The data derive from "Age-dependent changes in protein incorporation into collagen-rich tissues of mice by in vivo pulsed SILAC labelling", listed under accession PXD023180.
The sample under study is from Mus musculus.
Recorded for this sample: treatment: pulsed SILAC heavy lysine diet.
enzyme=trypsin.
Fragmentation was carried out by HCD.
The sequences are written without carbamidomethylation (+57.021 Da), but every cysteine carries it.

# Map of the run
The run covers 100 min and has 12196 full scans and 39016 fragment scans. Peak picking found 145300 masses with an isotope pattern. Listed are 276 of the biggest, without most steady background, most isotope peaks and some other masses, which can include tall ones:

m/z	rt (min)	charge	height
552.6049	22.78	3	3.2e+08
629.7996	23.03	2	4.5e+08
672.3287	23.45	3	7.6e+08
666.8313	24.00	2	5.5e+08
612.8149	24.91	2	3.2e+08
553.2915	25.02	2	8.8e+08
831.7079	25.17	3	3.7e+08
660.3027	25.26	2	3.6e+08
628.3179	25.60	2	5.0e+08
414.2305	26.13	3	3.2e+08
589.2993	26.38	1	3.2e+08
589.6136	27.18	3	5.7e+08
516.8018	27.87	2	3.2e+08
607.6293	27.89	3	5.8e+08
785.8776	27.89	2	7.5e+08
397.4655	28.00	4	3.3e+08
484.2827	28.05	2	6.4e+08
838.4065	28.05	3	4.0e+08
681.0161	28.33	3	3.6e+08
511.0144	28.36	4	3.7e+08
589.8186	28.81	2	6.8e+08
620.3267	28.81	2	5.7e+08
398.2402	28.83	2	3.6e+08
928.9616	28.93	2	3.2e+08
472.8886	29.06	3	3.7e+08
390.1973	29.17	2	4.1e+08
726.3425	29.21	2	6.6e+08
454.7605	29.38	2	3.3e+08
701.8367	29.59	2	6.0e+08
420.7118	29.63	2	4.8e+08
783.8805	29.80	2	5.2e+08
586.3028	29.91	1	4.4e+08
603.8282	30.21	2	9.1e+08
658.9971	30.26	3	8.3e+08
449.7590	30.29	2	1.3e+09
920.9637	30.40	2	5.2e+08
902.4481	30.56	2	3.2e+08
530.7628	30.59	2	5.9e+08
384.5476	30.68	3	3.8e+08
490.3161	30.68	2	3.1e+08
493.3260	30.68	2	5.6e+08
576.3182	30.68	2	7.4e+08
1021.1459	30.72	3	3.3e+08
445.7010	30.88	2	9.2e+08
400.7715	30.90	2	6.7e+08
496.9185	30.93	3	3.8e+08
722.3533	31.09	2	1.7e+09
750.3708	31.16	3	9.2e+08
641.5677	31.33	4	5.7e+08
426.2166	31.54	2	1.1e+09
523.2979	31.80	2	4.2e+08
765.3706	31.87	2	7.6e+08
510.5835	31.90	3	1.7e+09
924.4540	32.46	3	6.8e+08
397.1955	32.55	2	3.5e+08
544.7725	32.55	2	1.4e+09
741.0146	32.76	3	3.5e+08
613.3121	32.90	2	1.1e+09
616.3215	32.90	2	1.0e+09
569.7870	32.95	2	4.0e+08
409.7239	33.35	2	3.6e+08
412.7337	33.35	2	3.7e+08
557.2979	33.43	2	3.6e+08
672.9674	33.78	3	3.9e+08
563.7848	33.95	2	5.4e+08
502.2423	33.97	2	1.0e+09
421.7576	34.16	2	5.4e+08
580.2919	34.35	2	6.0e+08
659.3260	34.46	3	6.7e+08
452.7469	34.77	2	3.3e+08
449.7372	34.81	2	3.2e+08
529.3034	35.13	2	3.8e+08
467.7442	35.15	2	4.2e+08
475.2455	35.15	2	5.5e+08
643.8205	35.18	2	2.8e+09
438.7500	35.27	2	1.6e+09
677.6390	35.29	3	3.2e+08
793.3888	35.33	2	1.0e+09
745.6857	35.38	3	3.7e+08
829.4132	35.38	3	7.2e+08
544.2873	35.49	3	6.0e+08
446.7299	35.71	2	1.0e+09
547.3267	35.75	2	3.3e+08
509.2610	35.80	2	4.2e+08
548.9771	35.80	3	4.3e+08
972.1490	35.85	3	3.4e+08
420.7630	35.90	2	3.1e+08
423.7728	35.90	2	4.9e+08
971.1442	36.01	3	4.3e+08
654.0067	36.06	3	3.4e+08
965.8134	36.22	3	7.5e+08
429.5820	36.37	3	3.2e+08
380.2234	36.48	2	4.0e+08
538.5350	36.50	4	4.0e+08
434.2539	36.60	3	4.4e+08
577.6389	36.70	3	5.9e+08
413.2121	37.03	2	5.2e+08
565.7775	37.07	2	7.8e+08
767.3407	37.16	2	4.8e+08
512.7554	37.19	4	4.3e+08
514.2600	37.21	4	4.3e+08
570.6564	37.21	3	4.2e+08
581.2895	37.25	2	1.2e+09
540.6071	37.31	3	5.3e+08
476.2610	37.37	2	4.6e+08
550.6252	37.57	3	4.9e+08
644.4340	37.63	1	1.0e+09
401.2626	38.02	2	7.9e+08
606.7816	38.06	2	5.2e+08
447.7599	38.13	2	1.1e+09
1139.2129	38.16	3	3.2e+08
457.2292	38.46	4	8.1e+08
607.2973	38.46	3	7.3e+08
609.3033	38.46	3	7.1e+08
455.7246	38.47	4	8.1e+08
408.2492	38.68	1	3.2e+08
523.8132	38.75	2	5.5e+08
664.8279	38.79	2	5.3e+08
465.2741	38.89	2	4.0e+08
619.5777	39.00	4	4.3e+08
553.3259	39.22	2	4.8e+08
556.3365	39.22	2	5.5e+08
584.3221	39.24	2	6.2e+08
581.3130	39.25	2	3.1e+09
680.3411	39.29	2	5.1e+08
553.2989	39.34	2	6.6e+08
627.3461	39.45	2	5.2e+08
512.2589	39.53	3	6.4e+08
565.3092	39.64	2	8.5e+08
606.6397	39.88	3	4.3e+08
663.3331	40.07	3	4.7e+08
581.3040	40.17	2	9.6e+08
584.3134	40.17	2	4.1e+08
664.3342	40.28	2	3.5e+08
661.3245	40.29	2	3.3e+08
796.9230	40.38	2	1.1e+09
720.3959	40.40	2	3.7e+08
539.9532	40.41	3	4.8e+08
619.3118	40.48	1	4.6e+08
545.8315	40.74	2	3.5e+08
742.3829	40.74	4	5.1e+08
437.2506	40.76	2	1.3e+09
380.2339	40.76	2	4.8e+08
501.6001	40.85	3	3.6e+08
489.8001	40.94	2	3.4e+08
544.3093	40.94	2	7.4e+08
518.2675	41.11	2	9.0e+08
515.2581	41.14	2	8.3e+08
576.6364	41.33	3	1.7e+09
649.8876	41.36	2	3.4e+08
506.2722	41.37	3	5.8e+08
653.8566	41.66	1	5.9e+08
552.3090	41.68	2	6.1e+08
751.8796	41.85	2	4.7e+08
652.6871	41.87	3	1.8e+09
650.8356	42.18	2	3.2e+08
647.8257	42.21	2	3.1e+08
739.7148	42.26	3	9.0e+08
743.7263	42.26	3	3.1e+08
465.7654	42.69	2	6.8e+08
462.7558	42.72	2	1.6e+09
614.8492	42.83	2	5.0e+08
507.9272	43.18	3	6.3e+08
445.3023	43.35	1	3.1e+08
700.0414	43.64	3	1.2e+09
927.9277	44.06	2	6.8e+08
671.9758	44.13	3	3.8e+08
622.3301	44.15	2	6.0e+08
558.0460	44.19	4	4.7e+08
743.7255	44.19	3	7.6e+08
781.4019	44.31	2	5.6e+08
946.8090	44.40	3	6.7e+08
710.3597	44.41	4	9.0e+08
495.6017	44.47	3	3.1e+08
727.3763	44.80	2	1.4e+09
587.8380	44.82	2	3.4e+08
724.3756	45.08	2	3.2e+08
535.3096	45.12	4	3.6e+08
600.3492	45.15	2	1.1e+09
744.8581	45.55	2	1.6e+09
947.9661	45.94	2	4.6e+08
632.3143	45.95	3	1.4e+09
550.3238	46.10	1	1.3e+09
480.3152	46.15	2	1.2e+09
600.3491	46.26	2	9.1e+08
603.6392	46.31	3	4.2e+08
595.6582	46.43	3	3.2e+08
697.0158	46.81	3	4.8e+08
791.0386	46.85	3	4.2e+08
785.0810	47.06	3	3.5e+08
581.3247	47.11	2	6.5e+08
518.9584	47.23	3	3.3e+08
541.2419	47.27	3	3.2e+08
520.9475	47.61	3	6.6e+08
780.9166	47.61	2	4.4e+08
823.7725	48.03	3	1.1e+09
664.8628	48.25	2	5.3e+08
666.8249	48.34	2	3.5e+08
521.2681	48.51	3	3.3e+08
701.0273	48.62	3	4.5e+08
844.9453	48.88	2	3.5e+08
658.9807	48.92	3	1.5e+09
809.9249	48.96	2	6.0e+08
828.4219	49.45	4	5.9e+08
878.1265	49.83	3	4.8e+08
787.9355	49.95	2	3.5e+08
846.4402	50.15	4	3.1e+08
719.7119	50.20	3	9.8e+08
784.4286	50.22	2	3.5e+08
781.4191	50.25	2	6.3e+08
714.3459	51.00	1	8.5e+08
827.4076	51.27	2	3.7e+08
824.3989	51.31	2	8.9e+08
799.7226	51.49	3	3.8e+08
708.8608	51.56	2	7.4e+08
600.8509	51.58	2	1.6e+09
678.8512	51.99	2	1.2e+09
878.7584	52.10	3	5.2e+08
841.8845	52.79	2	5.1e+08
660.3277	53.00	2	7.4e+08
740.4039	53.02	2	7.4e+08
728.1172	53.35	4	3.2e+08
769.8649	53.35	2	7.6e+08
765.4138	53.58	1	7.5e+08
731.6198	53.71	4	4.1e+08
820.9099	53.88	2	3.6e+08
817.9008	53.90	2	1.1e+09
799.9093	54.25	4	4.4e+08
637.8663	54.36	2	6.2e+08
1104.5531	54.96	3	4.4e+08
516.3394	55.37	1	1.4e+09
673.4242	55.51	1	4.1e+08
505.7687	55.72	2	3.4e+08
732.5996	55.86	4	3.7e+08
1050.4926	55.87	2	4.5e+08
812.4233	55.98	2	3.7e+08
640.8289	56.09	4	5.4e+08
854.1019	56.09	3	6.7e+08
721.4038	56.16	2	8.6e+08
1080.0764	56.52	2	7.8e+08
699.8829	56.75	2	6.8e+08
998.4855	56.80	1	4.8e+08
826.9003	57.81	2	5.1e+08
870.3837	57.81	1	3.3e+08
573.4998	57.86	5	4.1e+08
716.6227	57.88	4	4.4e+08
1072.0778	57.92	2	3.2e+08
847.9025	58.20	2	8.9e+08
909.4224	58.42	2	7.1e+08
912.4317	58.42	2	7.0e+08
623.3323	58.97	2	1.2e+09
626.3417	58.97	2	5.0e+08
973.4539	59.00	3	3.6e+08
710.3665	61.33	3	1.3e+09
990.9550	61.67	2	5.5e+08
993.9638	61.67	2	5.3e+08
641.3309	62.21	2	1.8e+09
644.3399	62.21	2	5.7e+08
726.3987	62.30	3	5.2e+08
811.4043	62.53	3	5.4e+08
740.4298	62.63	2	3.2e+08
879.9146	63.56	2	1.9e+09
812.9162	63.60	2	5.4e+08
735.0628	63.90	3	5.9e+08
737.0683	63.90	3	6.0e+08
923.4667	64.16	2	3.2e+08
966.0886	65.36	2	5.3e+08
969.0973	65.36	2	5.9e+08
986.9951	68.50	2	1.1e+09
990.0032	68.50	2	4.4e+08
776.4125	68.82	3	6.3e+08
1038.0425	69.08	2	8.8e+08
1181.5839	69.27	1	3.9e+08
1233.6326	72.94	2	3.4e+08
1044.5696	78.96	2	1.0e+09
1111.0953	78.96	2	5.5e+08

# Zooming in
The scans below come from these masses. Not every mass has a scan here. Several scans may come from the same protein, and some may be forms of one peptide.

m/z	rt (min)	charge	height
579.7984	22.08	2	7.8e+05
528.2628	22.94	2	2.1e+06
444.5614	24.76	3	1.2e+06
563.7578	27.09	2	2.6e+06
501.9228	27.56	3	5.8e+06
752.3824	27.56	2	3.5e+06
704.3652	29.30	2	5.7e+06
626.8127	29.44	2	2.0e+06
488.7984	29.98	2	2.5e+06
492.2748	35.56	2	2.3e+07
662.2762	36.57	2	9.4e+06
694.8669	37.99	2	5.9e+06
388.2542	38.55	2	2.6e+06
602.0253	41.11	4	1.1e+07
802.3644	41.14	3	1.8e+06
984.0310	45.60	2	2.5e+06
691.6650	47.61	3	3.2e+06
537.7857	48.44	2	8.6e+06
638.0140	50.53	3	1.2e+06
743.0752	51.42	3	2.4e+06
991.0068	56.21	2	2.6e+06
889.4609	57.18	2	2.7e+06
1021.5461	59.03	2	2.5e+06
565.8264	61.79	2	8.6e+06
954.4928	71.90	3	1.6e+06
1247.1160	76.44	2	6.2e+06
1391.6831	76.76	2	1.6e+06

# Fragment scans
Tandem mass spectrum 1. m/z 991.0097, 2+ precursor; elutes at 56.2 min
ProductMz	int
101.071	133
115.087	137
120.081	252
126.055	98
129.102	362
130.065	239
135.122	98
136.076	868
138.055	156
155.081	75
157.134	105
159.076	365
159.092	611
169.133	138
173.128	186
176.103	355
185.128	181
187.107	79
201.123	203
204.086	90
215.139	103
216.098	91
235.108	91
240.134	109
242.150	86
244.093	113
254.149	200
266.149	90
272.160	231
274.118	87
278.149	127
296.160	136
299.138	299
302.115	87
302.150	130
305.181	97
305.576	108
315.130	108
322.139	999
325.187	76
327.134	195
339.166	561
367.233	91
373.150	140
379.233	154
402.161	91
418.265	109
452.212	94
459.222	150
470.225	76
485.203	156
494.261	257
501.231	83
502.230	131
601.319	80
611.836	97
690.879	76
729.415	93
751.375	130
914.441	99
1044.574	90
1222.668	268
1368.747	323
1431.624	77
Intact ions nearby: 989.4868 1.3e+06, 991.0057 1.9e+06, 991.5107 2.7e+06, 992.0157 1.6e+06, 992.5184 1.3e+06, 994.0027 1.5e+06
Top candidate: LASLSEKPPAIDWAYYR(cit)
Estimated probability: 0.90
Also possible: none close
From: ATP synthase peripheral stalk subunit d, mitochondrial (Atp5pd, Q9DCX2)
Fragment ions:
- 136.076: immonium Y
- 157.134: a2
- 159.076: y1-NH3
- 159.092: immonium W
- 173.128: internal-SL-CO
- 176.103: y1
- 185.128: b2
- 201.123: internal-SL
- 235.108: internal-AY
- 254.149: b3-H2O
- 266.149: internal-PPA
- 272.160: b3
- 274.118: internal-DW-CO
- 299.138: internal-YY-CO
- 302.115: internal-DW
- 322.139: y2-NH3
- 327.134: internal-YY
- 339.166: y2
- 367.233: b4-H2O
- 373.150: internal-DWA
- 379.233: internal-PPAI
- 485.203: y3-NH3
- 494.261: internal-PPAID
- 502.230: y3
- 601.319: b6
- 611.836: b12++
- 729.415: b7
- 1222.668: b12

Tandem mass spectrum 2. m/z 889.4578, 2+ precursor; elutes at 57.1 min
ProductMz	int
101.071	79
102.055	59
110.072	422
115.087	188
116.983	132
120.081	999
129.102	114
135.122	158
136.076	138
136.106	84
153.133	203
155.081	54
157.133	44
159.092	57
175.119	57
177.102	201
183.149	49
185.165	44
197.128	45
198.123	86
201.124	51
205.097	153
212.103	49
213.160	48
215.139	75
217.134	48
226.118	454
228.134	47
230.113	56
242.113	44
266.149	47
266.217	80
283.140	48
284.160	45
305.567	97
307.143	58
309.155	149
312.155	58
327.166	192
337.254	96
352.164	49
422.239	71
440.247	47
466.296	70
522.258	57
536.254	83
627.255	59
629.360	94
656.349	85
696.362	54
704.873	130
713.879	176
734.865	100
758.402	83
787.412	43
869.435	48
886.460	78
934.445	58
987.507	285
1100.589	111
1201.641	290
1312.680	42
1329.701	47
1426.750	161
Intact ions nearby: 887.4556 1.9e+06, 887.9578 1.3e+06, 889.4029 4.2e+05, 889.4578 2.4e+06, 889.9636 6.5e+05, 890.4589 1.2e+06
Top candidate: GFFPQTITQEYEAIK(+6)
Estimated probability: 0.99
Also possible: none close
From: Nebulin (Neb, A0A571BF58)
Fragment ions:
- 101.071: immonium Q
- 102.055: immonium E
- 120.081: immonium F
- 135.122: y1-H2O
- 136.076: immonium Y
- 136.106: y1-NH3
- 153.133: y1
- 177.102: a2
- 197.128: internal-TI-H2O
- 198.123: internal-PQ-CO
- 205.097: b2
- 212.103: internal-QT-H2O
- 215.139: internal-TI
- 226.118: internal-PQ
- 230.113: internal-QT
- 266.217: y2
- 309.155: internal-PQT-H2O
- 327.166: internal-PQT
- 337.254: y3
- 352.164: b3
- 440.247: internal-PQTI
- 466.296: y4
- 629.360: y5
- 656.349: y11-H2O++
- 704.873: y12-H2O++
- 713.879: y12++
- 758.402: y6
- 787.412: y13++
- 869.435: y7-NH3
- 886.460: y7
- 987.507: y8
- 1100.589: y9
- 1201.641: y10
- 1312.680: y11-NH3
- 1329.701: y11
- 1426.750: y12

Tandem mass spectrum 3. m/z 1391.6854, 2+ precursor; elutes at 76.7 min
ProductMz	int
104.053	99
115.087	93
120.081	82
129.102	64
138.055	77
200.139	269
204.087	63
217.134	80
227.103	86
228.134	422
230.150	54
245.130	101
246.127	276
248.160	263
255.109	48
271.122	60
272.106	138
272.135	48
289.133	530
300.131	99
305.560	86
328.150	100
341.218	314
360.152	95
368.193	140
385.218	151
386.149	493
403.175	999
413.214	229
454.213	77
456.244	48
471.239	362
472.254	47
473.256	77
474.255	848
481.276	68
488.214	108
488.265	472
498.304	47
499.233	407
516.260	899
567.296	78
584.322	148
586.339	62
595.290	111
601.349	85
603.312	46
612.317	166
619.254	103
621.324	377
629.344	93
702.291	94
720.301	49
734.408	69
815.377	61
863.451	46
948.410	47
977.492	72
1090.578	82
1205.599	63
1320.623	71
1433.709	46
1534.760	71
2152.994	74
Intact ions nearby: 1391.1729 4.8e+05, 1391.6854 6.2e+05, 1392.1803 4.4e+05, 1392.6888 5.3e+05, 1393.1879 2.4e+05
Top candidate: MRN(deam)IIPFDQMTIDDLNEIFPETK isolated at M+1
Estimated probability: 0.90
Also possible: none close
From: ATP synthase peripheral stalk subunit d, mitochondrial (Atp5pd, Q9DCX2)
Fragment ions:
- 104.053: immonium M
- 120.081: immonium F
- 129.102: y1-H2O
- 200.139: internal-LN-CO
- 217.134: internal-PF-CO
- 227.103: internal-PE
- 228.134: internal-LN
- 230.150: y2-H2O
- 245.130: internal-PF
- 248.160: y2
- 271.122: b2-NH3
- 272.135: internal-RN(deam)
- 328.150: internal-PET
- 360.152: internal-PFD
- 385.218: internal-RN(deam)I
- 386.149: b3-NH3
- 403.175: b3
- 456.244: y4-H2O
- 474.255: y4
- 488.214: internal-PFDQ
- 488.265: a4
- 498.304: internal-RN(deam)II
- 499.233: b4-NH3
- 516.260: b4
- 601.349: a5
- 603.312: y5-H2O
- 612.317: b5-NH3
- 619.254: internal-PFDQM
- 621.324: y5
- 629.344: b5
- 720.301: internal-PFDQMT
- 734.408: y6
- 863.451: y7
- 977.492: y8
- 1090.578: y9
- 1205.599: y10
- 1320.623: y11
- 1433.709: y12
- 1534.760: y13
- 2152.994: y18

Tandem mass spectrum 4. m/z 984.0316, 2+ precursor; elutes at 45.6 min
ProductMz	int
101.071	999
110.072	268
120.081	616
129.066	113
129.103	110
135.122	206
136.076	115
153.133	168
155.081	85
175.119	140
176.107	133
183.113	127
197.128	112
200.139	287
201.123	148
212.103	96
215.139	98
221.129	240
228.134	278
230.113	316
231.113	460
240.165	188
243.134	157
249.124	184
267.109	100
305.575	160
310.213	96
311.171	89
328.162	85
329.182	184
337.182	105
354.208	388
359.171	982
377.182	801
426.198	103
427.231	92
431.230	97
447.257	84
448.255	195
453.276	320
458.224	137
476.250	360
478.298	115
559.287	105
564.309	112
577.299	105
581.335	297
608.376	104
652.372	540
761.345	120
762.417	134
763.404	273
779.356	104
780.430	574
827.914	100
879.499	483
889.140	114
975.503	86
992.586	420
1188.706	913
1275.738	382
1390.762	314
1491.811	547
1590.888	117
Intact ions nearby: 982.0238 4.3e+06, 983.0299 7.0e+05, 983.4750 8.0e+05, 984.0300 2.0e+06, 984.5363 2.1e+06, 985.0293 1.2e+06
Top candidate: FTQVTDSPVLVQAQVNSK(+6)
Estimated probability: 0.99
Also possible: none close
From: Nebulin (Neb, A0A571BF58)
Fragment ions:
- 101.071: immonium Q
- 120.081: immonium F
- 135.122: y1-H2O
- 153.133: y1
- 183.113: internal-VT-H2O
- 197.128: internal-PV
- 200.139: internal-QV-CO
- 201.123: internal-VT
- 212.103: internal-TQ-H2O
- 221.129: a2
- 228.134: internal-QV
- 230.113: internal-TQ
- 231.113: b2-H2O
- 240.165: y2
- 249.124: b2
- 310.213: internal-PVL
- 311.171: internal-TQV-H2O
- 328.162: internal-QAQ
- 329.182: internal-TQV
- 337.182: y3-NH3
- 354.208: y3
- 359.171: b3-H2O
- 377.182: b3
- 427.231: internal-VQAQ
- 448.255: a4
- 453.276: y4
- 476.250: b4
- 559.287: b5-H2O
- 564.309: y5-NH3
- 577.299: b5
- 581.335: y5
- 608.376: internal-PVLVQA
- 652.372: y6
- 761.345: b7-H2O
- 762.417: y7-H2O
- 763.404: y7-NH3
- 779.356: b7
- 780.430: y7
- 879.499: y8
- 992.586: y9
- 1188.706: y11
- 1275.738: y12
- 1390.762: y13
- 1491.811: y14
- 1590.888: y15

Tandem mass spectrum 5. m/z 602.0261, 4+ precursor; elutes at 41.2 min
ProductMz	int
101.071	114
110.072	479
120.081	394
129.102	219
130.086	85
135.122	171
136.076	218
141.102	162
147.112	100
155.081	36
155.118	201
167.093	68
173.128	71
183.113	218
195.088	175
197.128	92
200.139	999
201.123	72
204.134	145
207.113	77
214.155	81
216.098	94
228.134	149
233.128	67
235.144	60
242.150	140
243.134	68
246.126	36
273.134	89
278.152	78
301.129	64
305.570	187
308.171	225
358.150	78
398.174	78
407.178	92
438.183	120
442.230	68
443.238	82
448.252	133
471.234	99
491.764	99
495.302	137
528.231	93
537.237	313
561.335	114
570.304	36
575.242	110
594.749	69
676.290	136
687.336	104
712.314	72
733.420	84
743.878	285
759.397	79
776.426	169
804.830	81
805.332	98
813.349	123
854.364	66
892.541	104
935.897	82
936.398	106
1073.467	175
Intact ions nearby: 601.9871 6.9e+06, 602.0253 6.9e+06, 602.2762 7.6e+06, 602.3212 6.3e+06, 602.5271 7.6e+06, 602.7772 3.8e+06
Top candidate: NILGHYVGSFEDPYHTHCMK
Estimated probability: 0.99
Also possible: none close
From: Nebulin (Neb, A0A571BF58)
Fragment ions:
- 110.072: immonium H
- 120.081: immonium F
- 129.102: y1-H2O
- 130.086: y1-NH3
- 136.076: immonium Y
- 147.112: y1
- 167.093: internal-GH-CO
- 195.088: internal-GH
- 200.139: a2
- 228.134: b2
- 273.134: internal-HY-CO
- 278.152: y2
- 301.129: internal-HY
- 308.171: internal-LGH
- 358.150: internal-GHY
- 398.174: y6-H2O++
- 407.178: y6++
- 438.183: y3
- 471.234: internal-LGHY
- 528.231: y8-H2O++
- 537.237: y8++
- 575.242: y4
- 594.749: y9++
- 676.290: y5
- 804.830: y13++
- 805.332: y13++ 13C
- 813.349: y6
- 854.364: y14++
- 935.897: y15++
- 936.398: y15++ 13C
- 1073.467: y8

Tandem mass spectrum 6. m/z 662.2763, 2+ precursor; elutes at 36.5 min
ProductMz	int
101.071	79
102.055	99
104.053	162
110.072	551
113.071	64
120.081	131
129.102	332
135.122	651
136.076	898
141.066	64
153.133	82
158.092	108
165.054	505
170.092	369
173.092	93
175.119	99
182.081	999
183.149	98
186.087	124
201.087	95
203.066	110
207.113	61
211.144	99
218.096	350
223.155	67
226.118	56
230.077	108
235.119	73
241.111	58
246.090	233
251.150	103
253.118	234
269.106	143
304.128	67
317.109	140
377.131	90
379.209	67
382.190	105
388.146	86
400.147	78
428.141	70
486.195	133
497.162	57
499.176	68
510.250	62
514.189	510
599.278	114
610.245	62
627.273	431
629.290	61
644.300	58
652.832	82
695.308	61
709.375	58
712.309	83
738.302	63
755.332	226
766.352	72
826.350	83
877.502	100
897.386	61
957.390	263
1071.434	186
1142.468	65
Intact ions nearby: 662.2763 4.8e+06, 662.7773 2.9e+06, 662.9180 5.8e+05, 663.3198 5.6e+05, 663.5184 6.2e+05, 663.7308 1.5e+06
Top candidate: NMMHIQSDNAY
Estimated probability: 0.99
Also possible: none close
From: Nebulin (Neb, A0A571BF58)
Fragment ions:
- 101.071: immonium Q
- 104.053: immonium M
- 110.072: immonium H
- 136.076: immonium Y
- 158.092: internal-NA-CO
- 182.081: y1
- 186.087: internal-NA
- 203.066: internal-SD
- 218.096: a2
- 223.155: internal-HI-CO
- 230.077: internal-DN
- 241.111: internal-MH-CO
- 246.090: b2
- 251.150: internal-HI
- 253.118: y2
- 269.106: internal-MH
- 317.109: internal-SDN
- 377.131: b3
- 379.209: internal-HIQ
- 382.190: internal-MHI
- 388.146: internal-SDNA
- 400.147: internal-MMH
- 486.195: a4
- 497.162: b4-NH3
- 510.250: internal-MHIQ
- 514.189: b4
- 599.278: a5
- 610.245: b5-NH3
- 627.273: b5
- 738.302: b6-NH3
- 755.332: b6
- 957.390: b8
- 1071.434: b9
- 1142.468: b10

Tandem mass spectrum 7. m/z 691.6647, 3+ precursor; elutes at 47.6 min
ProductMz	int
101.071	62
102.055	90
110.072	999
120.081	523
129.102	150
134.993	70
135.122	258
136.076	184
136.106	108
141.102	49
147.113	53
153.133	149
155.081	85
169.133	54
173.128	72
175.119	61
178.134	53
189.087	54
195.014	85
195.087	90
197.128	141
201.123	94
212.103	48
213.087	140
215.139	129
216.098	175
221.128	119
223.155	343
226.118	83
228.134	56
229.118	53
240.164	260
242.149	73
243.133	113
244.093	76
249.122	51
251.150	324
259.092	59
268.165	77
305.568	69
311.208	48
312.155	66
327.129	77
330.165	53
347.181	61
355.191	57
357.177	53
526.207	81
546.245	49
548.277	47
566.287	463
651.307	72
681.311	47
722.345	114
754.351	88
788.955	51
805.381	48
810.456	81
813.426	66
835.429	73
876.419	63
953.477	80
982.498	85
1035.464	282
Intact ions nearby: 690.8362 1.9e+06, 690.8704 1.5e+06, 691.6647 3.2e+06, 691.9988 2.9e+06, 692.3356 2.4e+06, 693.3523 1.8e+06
Top candidate: HLNEIDLFHCIDPNDSK(+6)
Estimated probability: 0.99
Also possible: none close
From: Prostaglandin E synthase 3 (Ptges3, Q9R0Q7)
Fragment ions:
- 102.055: immonium E
- 110.072: immonium H
- 120.081: immonium F
- 135.122: y1-H2O
- 136.106: y1-NH3
- 153.133: y1
- 201.123: internal-ID-CO
- 212.103: internal-PN
- 213.087: internal-DP
- 215.139: internal-EI-CO
- 216.098: internal-NE-CO
- 223.155: a2
- 226.118: y4-H2O++
- 228.134: internal-LN
- 229.118: internal-ID
- 240.164: y2
- 243.133: internal-EI
- 244.093: internal-NE
- 251.150: b2
- 327.129: internal-DPN
- 347.181: b3-H2O
- 355.191: y3
- 357.177: internal-LNE
- 526.207: internal-HCID
- 546.245: y9++
- 548.277: y5-H2O
- 566.287: y5
- 681.311: y6
- 722.345: b6
- 754.351: b12++
- 835.429: b7
- 982.498: b8

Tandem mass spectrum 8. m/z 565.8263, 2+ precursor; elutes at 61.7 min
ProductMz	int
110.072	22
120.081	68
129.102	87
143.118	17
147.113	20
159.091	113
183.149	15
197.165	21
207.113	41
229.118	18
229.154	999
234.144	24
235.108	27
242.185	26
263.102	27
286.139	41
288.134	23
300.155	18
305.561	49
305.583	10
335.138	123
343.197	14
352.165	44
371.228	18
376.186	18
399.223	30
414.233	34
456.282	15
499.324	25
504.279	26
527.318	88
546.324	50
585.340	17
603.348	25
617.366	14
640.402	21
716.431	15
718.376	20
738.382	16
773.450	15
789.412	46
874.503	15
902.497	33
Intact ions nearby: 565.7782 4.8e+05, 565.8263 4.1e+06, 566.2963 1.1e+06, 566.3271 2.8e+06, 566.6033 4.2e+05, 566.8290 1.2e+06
Top candidate: FDIKVDAIPL
Estimated probability: 0.99
Also possible: none close
From: Nebulin (Neb, A0A571BF58)
Fragment ions:
- 120.081: immonium F
- 229.118: internal-DI
- 229.154: y2
- 235.108: a2
- 242.185: internal-IK
- 263.102: b2
- 286.139: internal-VDA
- 300.155: internal-DAI
- 343.197: internal-KVD
- 376.186: b3
- 399.223: internal-VDAI
- 414.233: internal-KVDA
- 456.282: internal-DIKV
- 504.279: b4
- 585.340: b5-H2O
- 603.348: b5
- 718.376: b6
- 789.412: b7
- 874.503: a8
- 902.497: b8

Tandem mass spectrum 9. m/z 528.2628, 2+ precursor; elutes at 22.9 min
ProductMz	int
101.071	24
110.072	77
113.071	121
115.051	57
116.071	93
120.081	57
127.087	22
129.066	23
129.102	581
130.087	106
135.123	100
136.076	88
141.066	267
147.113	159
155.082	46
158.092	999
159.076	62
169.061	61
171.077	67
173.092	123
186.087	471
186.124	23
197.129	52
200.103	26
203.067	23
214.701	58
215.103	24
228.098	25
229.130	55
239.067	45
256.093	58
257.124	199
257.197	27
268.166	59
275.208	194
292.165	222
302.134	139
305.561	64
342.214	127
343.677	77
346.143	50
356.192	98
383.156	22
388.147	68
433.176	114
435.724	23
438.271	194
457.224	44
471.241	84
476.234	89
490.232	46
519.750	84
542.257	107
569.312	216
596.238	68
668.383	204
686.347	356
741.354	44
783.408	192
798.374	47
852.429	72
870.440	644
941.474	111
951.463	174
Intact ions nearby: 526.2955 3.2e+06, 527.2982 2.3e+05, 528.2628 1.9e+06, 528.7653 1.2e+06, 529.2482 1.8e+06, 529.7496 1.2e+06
Top candidate: NASDVMYKK
Estimated probability: 0.99
Also possible: none close
From: Nebulin (Neb, A0A571BF58)
Fragment ions:
- 129.102: y1-H2O
- 130.087: y1-NH3
- 136.076: immonium Y
- 141.066: internal-AS-H2O
- 147.113: y1
- 158.092: a2
- 159.076: internal-AS
- 169.061: b2-NH3
- 186.087: b2
- 203.067: internal-SD
- 215.103: internal-DV
- 256.093: b3-NH3
- 257.197: y2-H2O
- 275.208: y2
- 292.165: internal-YK
- 302.134: internal-SDV
- 346.143: internal-DVM
- 388.147: b4
- 433.176: internal-SDVM
- 435.724: y7++
- 438.271: y3
- 471.241: y8++
- 519.750: parent-NH3++
- 569.312: y4
- 668.383: y5
- 783.408: y6
- 852.429: y7-H2O
- 870.440: y7
- 941.474: y8

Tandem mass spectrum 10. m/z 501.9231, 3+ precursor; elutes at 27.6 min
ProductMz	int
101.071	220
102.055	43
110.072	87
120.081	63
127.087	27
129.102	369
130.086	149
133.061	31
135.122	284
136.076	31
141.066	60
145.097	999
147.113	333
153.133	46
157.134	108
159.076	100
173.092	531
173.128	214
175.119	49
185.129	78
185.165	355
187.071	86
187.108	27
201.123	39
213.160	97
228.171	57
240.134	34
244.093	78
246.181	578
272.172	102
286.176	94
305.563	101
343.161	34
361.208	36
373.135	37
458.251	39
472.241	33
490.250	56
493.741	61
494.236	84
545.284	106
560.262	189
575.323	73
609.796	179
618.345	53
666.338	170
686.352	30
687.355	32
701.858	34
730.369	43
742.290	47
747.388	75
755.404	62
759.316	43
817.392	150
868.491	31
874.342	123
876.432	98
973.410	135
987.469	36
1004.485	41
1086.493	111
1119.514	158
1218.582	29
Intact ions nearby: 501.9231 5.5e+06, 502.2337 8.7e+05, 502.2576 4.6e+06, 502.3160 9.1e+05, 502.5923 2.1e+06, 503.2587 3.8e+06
Top candidate: TALVDQEEKEDVK
Estimated probability: 0.99
Also possible: none close
From: ATP synthase peripheral stalk subunit d, mitochondrial (Atp5pd, Q9DCX2)
Fragment ions:
- 101.071: immonium Q
- 102.055: immonium E
- 129.102: y1-H2O
- 130.086: y1-NH3
- 145.097: a2
- 147.113: y1
- 157.134: internal-AL-CO
- 173.092: b2
- 185.129: internal-AL
- 185.165: internal-LV-CO
- 213.160: internal-LV
- 228.171: y2-H2O
- 244.093: internal-DQ
- 246.181: y2
- 286.176: b3
- 343.161: internal-VDQ
- 361.208: y3
- 373.135: internal-DQE
- 472.241: y4-H2O
- 490.250: y4
- 493.741: y8-H2O++
- 494.236: y8-NH3++
- 560.262: y9++
- 609.796: y10++
- 618.345: y5
- 666.338: y11++
- 701.858: y12++
- 747.388: y6
- 876.432: y7
- 987.469: y8-NH3
- 1004.485: y8
- 1119.514: y9
- 1218.582: y10

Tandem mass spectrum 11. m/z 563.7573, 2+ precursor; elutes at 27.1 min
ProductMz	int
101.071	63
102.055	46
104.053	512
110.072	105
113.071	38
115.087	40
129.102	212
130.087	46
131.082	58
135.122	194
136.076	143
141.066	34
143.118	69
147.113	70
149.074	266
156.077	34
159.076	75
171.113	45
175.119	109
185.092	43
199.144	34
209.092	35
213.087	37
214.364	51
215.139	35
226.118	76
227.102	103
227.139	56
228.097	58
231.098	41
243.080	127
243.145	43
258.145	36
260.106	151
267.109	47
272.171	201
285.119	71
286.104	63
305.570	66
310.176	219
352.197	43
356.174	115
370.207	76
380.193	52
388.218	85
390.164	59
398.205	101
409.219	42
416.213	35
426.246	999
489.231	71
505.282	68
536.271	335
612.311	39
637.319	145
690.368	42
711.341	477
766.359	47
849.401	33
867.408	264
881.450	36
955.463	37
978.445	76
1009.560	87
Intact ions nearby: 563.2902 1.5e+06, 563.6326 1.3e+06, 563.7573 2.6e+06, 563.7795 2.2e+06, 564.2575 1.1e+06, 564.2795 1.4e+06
Top candidate: MQTETPEYK
Estimated probability: 0.99
Also possible: none close
From: Nebulin (Neb, A0A571BF58)
Fragment ions:
- 101.071: immonium Q
- 102.055: immonium E
- 104.053: immonium M
- 129.102: y1-H2O
- 130.087: y1-NH3
- 136.076: immonium Y
- 147.113: y1
- 243.080: b2-NH3
- 260.106: b2
- 310.176: y2
- 390.164: internal-PEY
- 489.231: y8-H2O++
- 536.271: y4
- 637.319: y5
- 766.359: y6
- 849.401: y7-H2O
- 867.408: y7
- 978.445: y8-NH3

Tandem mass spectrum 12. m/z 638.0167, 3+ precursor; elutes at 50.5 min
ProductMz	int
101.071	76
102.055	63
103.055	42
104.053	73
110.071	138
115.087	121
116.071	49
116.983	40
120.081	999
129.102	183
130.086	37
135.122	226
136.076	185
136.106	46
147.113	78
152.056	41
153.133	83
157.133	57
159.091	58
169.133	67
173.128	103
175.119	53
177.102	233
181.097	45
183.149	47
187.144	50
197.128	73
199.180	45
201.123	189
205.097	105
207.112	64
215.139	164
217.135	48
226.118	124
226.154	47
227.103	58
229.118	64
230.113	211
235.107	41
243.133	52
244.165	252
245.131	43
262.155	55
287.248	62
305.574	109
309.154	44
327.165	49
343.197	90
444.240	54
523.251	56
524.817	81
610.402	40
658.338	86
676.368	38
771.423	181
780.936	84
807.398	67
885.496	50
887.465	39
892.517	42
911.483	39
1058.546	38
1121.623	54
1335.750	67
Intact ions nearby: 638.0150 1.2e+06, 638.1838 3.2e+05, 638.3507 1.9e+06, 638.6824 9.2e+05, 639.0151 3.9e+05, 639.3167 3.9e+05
Relative to scan 2, this peptide measures about 134.13 Da heavier. Shared peaks include that scan's b2 and y1. Shifted by that mass, divided by the ion's charge: that scan's y6 to 892.517 (y7 here), y8 to 1121.623 (y9 here), y10 to 1335.750 (y11 here), y12++ to 780.936 (y13++ here).
Top candidate: GFFPQTITQEYEAIK(+6)K(+6)
Estimated probability: 0.75
Also possible: anything else (0.25)
From: Nebulin (Neb, A0A571BF58), if the peptide is right
Fragment ions:
- 101.071: immonium Q
- 102.055: immonium E
- 120.081: immonium F
- 135.122: y1-H2O
- 136.076: immonium Y
- 136.106: y1-NH3
- 153.133: y1
- 177.102: a2
- 205.097: b2
- 287.248: y2
- 309.154: internal-PQT-H2O
- 327.165: internal-PQT
- 343.197: internal-QTI
- 780.936: y13++
- 892.517: y7
- 1121.623: y9
- 1335.750: y11

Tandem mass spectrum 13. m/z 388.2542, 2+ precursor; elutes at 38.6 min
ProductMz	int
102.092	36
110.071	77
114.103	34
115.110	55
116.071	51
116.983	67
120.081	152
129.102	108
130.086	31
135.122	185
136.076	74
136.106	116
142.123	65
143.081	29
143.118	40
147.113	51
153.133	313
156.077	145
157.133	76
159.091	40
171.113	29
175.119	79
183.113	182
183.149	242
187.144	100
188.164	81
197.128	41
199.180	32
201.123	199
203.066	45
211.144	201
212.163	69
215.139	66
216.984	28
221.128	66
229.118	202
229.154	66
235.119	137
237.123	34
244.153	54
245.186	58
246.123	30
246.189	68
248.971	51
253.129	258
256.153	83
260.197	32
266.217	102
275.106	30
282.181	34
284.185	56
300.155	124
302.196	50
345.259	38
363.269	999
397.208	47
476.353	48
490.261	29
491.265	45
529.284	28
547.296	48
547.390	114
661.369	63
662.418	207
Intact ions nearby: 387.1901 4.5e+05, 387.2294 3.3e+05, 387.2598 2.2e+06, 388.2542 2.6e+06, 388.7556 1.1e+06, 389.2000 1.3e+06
Top candidate: IDAIPIK(+6)
Estimated probability: 0.50
Also possible: LDAIPIK(+6) (0.50)
The I/L forms fit the peaks equally well.
From: Nebulin (Neb, A0A571BF58)
Fragment ions, taking the likeliest candidate:
- 135.122: y1-H2O
- 136.106: y1-NH3
- 153.133: y1
- 201.123: a2
- 229.118: b2
- 266.217: y2
- 282.181: internal-AIP
- 300.155: b3
- 345.259: y3-H2O
- 363.269: y3
- 397.208: internal-DAIP
- 476.353: y4
- 547.390: y5
- 662.418: y6

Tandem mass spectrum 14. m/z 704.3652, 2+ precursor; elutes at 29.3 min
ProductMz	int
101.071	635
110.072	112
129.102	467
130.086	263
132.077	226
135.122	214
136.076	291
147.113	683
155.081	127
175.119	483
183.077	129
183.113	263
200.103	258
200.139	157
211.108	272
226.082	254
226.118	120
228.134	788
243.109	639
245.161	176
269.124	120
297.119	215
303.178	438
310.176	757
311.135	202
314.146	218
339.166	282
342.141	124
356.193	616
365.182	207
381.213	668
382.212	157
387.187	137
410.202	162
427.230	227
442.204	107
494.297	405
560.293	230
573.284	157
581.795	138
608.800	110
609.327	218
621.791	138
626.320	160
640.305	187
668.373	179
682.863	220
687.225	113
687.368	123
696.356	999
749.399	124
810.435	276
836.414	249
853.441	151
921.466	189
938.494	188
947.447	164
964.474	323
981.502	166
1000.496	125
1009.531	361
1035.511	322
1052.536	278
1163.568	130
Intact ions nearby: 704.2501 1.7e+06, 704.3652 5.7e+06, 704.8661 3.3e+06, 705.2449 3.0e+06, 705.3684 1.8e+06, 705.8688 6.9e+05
Top candidate: INQAQR(cit)SDIAYK
Estimated probability: 0.90
Also possible: none close
From: Nebulin (Neb, A0A571BF58)
Fragment ions:
- 101.071: immonium Q
- 129.102: y1-H2O
- 130.086: y1-NH3
- 136.076: immonium Y
- 147.113: y1
- 200.103: internal-QA
- 200.139: a2
- 211.108: b2-NH3
- 228.134: b2
- 243.109: internal-NQ
- 310.176: y2
- 314.146: internal-NQA
- 339.166: b3-NH3
- 356.193: b3
- 381.213: y3
- 387.187: internal-SDIA
- 410.202: b4-NH3
- 427.230: b4
- 442.204: internal-NQAQ
- 494.297: y4
- 581.795: y10-H2O++
- 609.327: y5
- 696.356: y6
- 836.414: y7-NH3
- 853.441: y7
- 964.474: y8-NH3
- 981.502: y8
- 1035.511: y9-NH3
- 1052.536: y9
- 1163.568: y10-NH3

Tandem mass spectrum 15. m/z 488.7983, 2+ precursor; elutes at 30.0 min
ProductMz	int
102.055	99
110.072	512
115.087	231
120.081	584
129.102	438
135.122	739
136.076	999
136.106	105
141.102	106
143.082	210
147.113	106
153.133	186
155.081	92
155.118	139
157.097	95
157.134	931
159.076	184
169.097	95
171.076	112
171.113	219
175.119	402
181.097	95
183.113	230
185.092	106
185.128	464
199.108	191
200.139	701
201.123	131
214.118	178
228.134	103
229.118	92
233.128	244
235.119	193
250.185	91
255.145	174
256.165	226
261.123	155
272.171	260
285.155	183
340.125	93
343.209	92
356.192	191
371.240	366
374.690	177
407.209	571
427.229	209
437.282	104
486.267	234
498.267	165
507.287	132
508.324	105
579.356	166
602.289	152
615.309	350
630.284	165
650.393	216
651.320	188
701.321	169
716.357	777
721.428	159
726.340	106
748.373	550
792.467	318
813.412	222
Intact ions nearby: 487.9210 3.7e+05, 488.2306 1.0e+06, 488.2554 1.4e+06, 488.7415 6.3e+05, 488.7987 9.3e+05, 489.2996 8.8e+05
Top candidate: AAIAAAAAAAAK(+6)
Estimated probability: 0.90
Also possible: none close
From: a variant or close relative of Large ribosomal subunit protein eL14 (Rpl14, Q9CR57)
Fragment ions:
- 115.087: a2
- 135.122: y1-H2O
- 136.106: y1-NH3
- 143.082: b2
- 153.133: y1
- 256.165: b3
- 437.282: y5
- 508.324: y6
- 579.356: y7
- 650.393: y8
- 721.428: y9

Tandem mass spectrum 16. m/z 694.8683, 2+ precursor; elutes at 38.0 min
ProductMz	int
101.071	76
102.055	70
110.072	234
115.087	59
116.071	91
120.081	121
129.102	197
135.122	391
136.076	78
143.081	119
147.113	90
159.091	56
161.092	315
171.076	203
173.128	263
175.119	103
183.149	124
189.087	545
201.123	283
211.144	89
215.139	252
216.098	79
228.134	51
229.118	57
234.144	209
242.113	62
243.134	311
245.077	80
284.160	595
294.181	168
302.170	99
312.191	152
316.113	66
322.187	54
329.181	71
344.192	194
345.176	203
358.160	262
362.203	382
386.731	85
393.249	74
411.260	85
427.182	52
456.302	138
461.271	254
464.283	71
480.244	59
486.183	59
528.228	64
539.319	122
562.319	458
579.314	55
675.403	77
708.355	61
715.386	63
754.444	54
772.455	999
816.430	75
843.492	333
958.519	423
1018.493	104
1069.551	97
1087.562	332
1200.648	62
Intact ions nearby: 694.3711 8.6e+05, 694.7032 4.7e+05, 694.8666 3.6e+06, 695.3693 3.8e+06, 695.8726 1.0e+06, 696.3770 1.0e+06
Top candidate: TSIEDAPITVQSK
Estimated probability: 0.99
Also possible: none close
From: Nebulin (Neb, A0A571BF58)
Fragment ions:
- 101.071: immonium Q
- 102.055: immonium E
- 129.102: y1-H2O
- 147.113: y1
- 161.092: a2
- 171.076: b2-H2O
- 173.128: internal-SI-CO
- 183.149: internal-PI-CO
- 189.087: b2
- 201.123: internal-SI
- 211.144: internal-PI
- 215.139: internal-IT
- 216.098: internal-QS
- 228.134: internal-VQ
- 234.144: y2
- 243.134: internal-IE
- 245.077: internal-ED
- 284.160: b3-H2O
- 294.181: internal-PIT-H2O
- 302.170: b3
- 312.191: internal-PIT
- 316.113: internal-EDA
- 329.181: internal-TVQ
- 344.192: y3-H2O
- 345.176: y3-NH3
- 358.160: internal-IED
- 362.203: y3
- 386.731: y7++
- 411.260: internal-PITV
- 461.271: y4
- 528.228: b5-H2O
- 539.319: internal-PITVQ
- 562.319: y5
- 675.403: y6
- 754.444: y7-H2O
- 772.455: y7
- 843.492: y8
- 958.519: y9
- 1069.551: y10-H2O
- 1087.562: y10
- 1200.648: y11

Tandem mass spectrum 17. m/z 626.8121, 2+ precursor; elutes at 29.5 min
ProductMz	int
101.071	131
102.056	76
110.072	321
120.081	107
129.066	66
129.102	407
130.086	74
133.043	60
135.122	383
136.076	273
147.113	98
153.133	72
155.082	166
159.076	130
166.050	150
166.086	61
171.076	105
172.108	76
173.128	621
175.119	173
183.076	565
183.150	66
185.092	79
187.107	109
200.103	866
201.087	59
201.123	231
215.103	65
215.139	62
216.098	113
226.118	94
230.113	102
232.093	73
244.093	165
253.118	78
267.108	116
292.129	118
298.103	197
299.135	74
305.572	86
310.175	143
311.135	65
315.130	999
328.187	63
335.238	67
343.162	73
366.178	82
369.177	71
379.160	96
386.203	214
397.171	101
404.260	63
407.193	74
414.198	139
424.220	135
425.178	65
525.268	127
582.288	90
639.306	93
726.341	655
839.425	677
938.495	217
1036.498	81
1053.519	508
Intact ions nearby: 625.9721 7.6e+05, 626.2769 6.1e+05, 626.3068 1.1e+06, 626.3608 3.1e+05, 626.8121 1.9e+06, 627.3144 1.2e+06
Top candidate: AQDVISNTNYK
Estimated probability: 0.99
Also possible: none close
From: Nebulin (Neb, A0A571BF58)
Fragment ions:
- 101.071: immonium Q
- 129.102: y1-H2O
- 130.086: y1-NH3
- 136.076: immonium Y
- 147.113: y1
- 172.108: a2
- 173.128: internal-IS-CO
- 183.076: b2-NH3
- 187.107: internal-DV-CO
- 200.103: b2
- 201.123: internal-IS
- 215.103: internal-DV
- 216.098: internal-NT
- 244.093: internal-QD
- 298.103: b3-NH3
- 310.175: y2
- 315.130: b3
- 328.187: internal-DVI
- 343.162: internal-QDV
- 379.160: internal-TNY
- 386.203: a4
- 397.171: b4-NH3
- 407.193: y3-NH3
- 414.198: b4
- 424.220: y3
- 525.268: y4
- 582.288: y10-H2O++
- 639.306: y5
- 726.341: y6
- 839.425: y7
- 938.495: y8
- 1036.498: y9-NH3
- 1053.519: y9

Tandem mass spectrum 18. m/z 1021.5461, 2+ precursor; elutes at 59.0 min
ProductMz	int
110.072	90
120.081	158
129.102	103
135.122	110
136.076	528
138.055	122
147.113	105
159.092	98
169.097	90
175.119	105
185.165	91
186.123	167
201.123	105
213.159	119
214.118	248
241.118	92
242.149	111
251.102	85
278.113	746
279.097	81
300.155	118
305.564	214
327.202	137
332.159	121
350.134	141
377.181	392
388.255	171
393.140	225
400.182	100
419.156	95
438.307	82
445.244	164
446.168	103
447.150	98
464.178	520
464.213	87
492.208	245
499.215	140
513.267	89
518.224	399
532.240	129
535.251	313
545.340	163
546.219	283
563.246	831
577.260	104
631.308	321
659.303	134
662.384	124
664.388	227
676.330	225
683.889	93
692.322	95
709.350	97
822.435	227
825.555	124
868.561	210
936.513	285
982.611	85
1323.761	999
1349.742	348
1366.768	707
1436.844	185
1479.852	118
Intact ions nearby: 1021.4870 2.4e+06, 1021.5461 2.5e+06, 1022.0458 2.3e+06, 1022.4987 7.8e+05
Top candidate: ADYNVLPASENPLLR(cit)QLK
Estimated probability: 0.90
Also possible: none close
From: Nebulin (Neb, A0A571BF58)
Fragment ions:
- 129.102: y1-H2O
- 136.076: immonium Y
- 147.113: y1
- 327.202: internal-NVL
- 350.134: b3
- 377.181: internal-YNV
- 388.255: y3
- 393.140: internal-DYN
- 446.168: b4-H2O
- 447.150: b4-NH3
- 464.178: b4
- 492.208: internal-DYNV
- 499.215: internal-PASEN
- 535.251: a5
- 545.340: y4
- 546.219: b5-NH3
- 563.246: b5
- 659.303: b6-NH3
- 676.330: b6
- 683.889: y12++
- 868.561: y7
- 982.611: y8
- 1349.742: y12-NH3
- 1366.768: y12
- 1479.852: y13

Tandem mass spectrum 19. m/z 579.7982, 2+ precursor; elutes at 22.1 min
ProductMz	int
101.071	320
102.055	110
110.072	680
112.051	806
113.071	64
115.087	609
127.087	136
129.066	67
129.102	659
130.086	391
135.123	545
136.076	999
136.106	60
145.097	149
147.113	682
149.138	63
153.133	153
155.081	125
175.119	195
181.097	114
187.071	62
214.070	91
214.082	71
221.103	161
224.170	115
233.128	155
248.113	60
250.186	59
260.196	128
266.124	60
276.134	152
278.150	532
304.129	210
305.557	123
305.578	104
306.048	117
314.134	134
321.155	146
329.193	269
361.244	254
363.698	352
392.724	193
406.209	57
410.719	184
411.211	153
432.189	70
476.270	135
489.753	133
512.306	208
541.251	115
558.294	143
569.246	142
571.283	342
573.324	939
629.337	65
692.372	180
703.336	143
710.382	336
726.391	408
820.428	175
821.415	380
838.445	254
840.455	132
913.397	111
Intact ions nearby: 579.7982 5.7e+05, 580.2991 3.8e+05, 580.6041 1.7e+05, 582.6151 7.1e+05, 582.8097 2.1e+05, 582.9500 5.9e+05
Top candidate: YR(cit)QHPDTLK
Estimated probability: 0.45
Also possible: YR(cit)QHPDTIK (0.45)
The I/L forms fit the peaks equally well.
From: Nebulin (Neb, A0A571BF58)
Fragment ions, taking the likeliest candidate:
- 101.071: immonium Q
- 110.072: immonium H
- 129.102: y1-H2O
- 130.086: y1-NH3
- 136.076: immonium Y
- 147.113: y1
- 260.196: y2
- 266.124: internal-QH
- 304.129: b2-NH3
- 314.134: internal-PDT
- 321.155: b2
- 361.244: y3
- 410.719: y7-H2O++
- 411.211: y7-NH3++
- 432.189: b3-NH3
- 476.270: y4
- 489.753: y8-NH3++
- 569.246: b4-NH3
- 571.283: parent-NH3++
- 573.324: y5
- 692.372: y6-H2O
- 710.382: y6
- 820.428: y7-H2O
- 821.415: y7-NH3
- 838.445: y7

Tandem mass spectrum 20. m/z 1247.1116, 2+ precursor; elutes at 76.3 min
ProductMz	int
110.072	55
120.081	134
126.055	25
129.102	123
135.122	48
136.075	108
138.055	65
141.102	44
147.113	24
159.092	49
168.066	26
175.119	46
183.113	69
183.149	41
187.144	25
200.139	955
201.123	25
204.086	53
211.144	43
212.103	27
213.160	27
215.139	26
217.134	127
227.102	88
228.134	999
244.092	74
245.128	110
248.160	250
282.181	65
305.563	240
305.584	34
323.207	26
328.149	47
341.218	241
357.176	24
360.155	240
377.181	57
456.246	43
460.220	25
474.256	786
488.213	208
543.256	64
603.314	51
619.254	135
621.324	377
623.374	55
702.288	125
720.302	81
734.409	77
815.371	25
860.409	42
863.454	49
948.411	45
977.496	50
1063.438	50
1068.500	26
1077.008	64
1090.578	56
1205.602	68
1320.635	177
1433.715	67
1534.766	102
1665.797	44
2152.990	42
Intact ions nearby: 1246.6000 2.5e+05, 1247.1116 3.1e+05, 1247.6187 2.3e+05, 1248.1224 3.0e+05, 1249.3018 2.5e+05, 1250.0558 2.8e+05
Top candidate: NIIPFDQMTIDDLNEIFPETK
Estimated probability: 0.99
Also possible: none close
From: ATP synthase peripheral stalk subunit d, mitochondrial (Atp5pd, Q9DCX2)
Fragment ions:
- 120.081: immonium F
- 129.102: y1-H2O
- 147.113: y1
- 183.149: internal-IP-CO
- 187.144: internal-TI-CO
- 200.139: a2
- 211.144: internal-IP
- 215.139: internal-TI
- 217.134: internal-PF-CO
- 227.102: internal-PE
- 228.134: b2
- 244.092: internal-DQ
- 245.128: internal-PF
- 248.160: y2
- 323.207: b3-H2O
- 328.149: internal-PET
- 341.218: b3
- 357.176: internal-LNE
- 360.155: internal-PFD
- 456.246: y4-H2O
- 474.256: y4
- 488.213: internal-PFDQ
- 619.254: internal-PFDQM
- 621.324: y5
- 720.302: internal-PFDQMT
- 734.409: y6
- 863.454: y7
- 977.496: y8
- 1068.500: y18-NH3++
- 1077.008: y18++
- 1090.578: y9
- 1205.602: y10
- 1320.635: y11
- 1433.715: y12
- 1534.766: y13
- 1665.797: y14
- 2152.990: y18

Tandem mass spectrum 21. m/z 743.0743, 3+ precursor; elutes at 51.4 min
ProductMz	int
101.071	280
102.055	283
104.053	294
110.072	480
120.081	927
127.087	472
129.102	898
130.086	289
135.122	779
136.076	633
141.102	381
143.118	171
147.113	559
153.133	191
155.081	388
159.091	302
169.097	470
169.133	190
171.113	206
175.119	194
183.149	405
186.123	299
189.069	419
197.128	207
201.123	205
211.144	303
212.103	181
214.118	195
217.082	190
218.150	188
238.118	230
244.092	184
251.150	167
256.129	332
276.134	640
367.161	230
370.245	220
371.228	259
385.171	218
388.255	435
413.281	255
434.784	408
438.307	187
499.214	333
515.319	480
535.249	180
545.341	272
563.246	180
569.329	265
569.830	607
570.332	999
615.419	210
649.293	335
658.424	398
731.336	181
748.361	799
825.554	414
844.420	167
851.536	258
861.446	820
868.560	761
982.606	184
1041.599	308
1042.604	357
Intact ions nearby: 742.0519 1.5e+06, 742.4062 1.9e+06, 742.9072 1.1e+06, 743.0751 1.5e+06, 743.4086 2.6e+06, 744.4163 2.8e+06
Relative to scan 18, the neutral mass is about 185.12 Da heavier. Shared peaks include scan 18's y1, y3, y4, y7 and y8. Shifted by that mass: that scan's b3 to 535.249 (b5 here), b4 to 649.293 (b6 here), b5 to 748.361 (b7 here), b6 to 861.446 (b8 here).
Top candidate: GKADYNVLPASENPLLR(cit)QLK
Estimated probability: 0.90
Also possible: none close
From: Nebulin (Neb, A0A571BF58)
Fragment ions:
- 101.071: immonium Q
- 102.055: immonium E
- 120.081: b3-H2O++
- 129.102: y1-H2O
- 130.086: y1-NH3
- 136.076: immonium Y
- 147.113: y1
- 169.097: b2-NH3
- 186.123: b2
- 238.118: internal-PAS-H2O
- 256.129: internal-PAS
- 370.245: y3-H2O
- 371.228: y3-NH3
- 385.171: internal-PASE
- 388.255: y3
- 434.784: y7++
- 499.214: internal-PASEN
- 535.249: b5
- 545.341: y4
- 649.293: b6
- 658.424: y5
- 731.336: b7-NH3
- 748.361: b7
- 844.420: b8-NH3
- 851.536: y7-NH3
- 861.446: b8
- 868.560: y7
- 982.606: y8

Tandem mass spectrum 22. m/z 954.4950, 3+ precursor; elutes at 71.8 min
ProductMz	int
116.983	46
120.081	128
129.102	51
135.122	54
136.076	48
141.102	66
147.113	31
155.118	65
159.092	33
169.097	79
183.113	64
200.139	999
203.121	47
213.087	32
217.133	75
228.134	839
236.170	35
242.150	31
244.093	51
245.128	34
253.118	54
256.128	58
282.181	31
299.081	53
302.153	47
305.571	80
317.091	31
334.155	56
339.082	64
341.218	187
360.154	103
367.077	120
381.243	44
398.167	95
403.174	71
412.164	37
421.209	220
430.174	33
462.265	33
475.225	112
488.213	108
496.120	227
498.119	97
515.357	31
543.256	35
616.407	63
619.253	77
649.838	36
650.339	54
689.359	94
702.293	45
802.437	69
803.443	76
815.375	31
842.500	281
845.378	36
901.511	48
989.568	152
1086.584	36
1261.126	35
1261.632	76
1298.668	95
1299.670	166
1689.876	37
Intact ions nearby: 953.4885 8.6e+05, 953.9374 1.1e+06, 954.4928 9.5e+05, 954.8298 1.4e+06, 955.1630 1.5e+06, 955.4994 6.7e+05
Compared with scan 20, this peptide measures about 368.25 Da heavier. Shared peaks include scan 20's b2 and b3. Moved by the same mass, divided by the ion's charge: scan 20's y1 to 515.357 (y4 here), y2 to 616.407 (y5 here), y4 to 842.500 (y7 here), y5 to 989.568 (y8 here), y18++ to 1261.126 (y21++ here).
Top candidate: NIIPFDQMTIDDLNEIFPETK(+6)LDK(+6)
Estimated probability: 0.90
Also possible: none close
From: ATP synthase peripheral stalk subunit d, mitochondrial (Atp5pd, Q9DCX2)
Fragment ions:
- 120.081: immonium F
- 135.122: y1-H2O
- 200.139: a2
- 217.133: internal-PF-CO
- 228.134: b2
- 236.170: internal-TK(+6)
- 244.093: internal-DQ
- 245.128: internal-PF
- 341.218: b3
- 360.154: internal-PFD
- 381.243: y3
- 462.265: internal-PETK(+6)
- 488.213: internal-PFDQ
- 515.357: y4
- 616.407: y5
- 619.253: internal-PFDQM
- 842.500: y7
- 989.568: y8
- 1261.126: y21++
- 1261.632: y21++ 13C

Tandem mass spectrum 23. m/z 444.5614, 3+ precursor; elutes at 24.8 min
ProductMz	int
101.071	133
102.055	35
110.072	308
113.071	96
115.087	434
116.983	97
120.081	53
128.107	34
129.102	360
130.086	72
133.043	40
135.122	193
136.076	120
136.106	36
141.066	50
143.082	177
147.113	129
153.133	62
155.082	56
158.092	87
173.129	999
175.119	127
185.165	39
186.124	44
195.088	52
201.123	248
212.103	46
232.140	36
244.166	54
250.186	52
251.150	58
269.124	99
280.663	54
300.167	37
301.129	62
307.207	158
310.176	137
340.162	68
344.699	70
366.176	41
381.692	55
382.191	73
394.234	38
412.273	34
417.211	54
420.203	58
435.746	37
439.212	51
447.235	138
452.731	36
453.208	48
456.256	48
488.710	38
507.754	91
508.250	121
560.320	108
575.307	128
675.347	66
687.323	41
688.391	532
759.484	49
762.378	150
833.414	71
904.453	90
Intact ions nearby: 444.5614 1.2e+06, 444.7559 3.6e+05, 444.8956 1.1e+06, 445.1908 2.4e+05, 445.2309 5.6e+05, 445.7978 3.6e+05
Top candidate: AAR(cit)QAASDIHYK
Estimated probability: 0.90
Also possible: none close
From: Nebulin (Neb, A0A571BF58)
Fragment ions:
- 101.071: immonium Q
- 110.072: immonium H
- 115.087: a2
- 129.102: y1-H2O
- 130.086: y1-NH3
- 136.076: immonium Y
- 143.082: b2
- 147.113: y1
- 280.663: y4++
- 300.167: b3
- 310.176: y2
- 366.176: internal-DIH
- 381.692: y6++
- 417.211: y7++
- 447.235: y3
- 452.731: y8++
- 453.208: internal-SDIH
- 507.754: y9-H2O++
- 508.250: y9-NH3++
- 560.320: y4
- 675.347: y5
- 762.378: y6
- 833.414: y7
- 904.453: y8

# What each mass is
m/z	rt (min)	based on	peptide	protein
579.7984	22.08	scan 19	YR(cit)QHPDTLK (I or L uncertain)	Neb
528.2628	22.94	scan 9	NASDVMYKK	Neb
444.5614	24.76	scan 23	AAR(cit)QAASDIHYK	Neb
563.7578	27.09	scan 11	MQTETPEYK	Neb
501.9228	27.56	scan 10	TALVDQEEKEDVK	Atp5pd
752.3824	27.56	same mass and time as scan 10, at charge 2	TALVDQEEKEDVK	Atp5pd
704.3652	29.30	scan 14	INQAQR(cit)SDIAYK	Neb
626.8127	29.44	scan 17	AQDVISNTNYK	Neb
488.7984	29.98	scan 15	AAIAAAAAAAAK(+6)	a variant or close relative of Rpl14
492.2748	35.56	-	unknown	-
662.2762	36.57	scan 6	NMMHIQSDNAY	Neb
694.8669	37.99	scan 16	TSIEDAPITVQSK	Neb
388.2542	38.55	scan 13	IDAIPIK(+6) (I or L uncertain)	Neb
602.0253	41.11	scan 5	NILGHYVGSFEDPYHTHCMK	Neb
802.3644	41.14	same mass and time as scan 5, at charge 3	NILGHYVGSFEDPYHTHCMK	Neb
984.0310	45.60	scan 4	FTQVTDSPVLVQAQVNSK(+6)	Neb
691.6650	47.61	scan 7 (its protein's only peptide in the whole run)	HLNEIDLFHCIDPNDSK(+6)	Ptges3 (rests on one peptide)
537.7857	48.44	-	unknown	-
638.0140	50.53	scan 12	GFFPQTITQEYEAIK(+6)K(+6) (uncertain)	Neb, if the peptide is right
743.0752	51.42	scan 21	GKADYNVLPASENPLLR(cit)QLK	Neb
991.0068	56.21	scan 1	LASLSEKPPAIDWAYYR(cit)	Atp5pd
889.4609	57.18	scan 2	GFFPQTITQEYEAIK(+6)	Neb
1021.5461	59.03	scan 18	ADYNVLPASENPLLR(cit)QLK	Neb
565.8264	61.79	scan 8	FDIKVDAIPL	Neb
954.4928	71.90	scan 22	NIIPFDQMTIDDLNEIFPETK(+6)LDK(+6)	Atp5pd
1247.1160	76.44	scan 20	NIIPFDQMTIDDLNEIFPETK	Atp5pd
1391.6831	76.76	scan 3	MRN(deam)IIPFDQMTIDDLNEIFPETK isolated at M+1	Atp5pd

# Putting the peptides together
- Scans 1, 3, 10, 20 and 22: 5 peptides of ATP synthase peripheral stalk subunit d, mitochondrial (Atp5pd, Q9DCX2). These scans cover residues 42-58, 87-99 and 122-147 of its 161 residues.
- Scans 2, 4, 5, 6, 8, 9, 11, 13, 14, 16, 17, 18, 19, 21 and 23: 15 peptides of Nebulin (Neb, A0A571BF58). These scans cover residues 321-329, 352-371, 424-443, 464-478, 497-514, 568-577, 586-594, 979-987, 989-1013, 1063-1069, 1073-1084, 1147-1157 and 1177-1187 of its 7523 residues. Scan 12 may belong here too.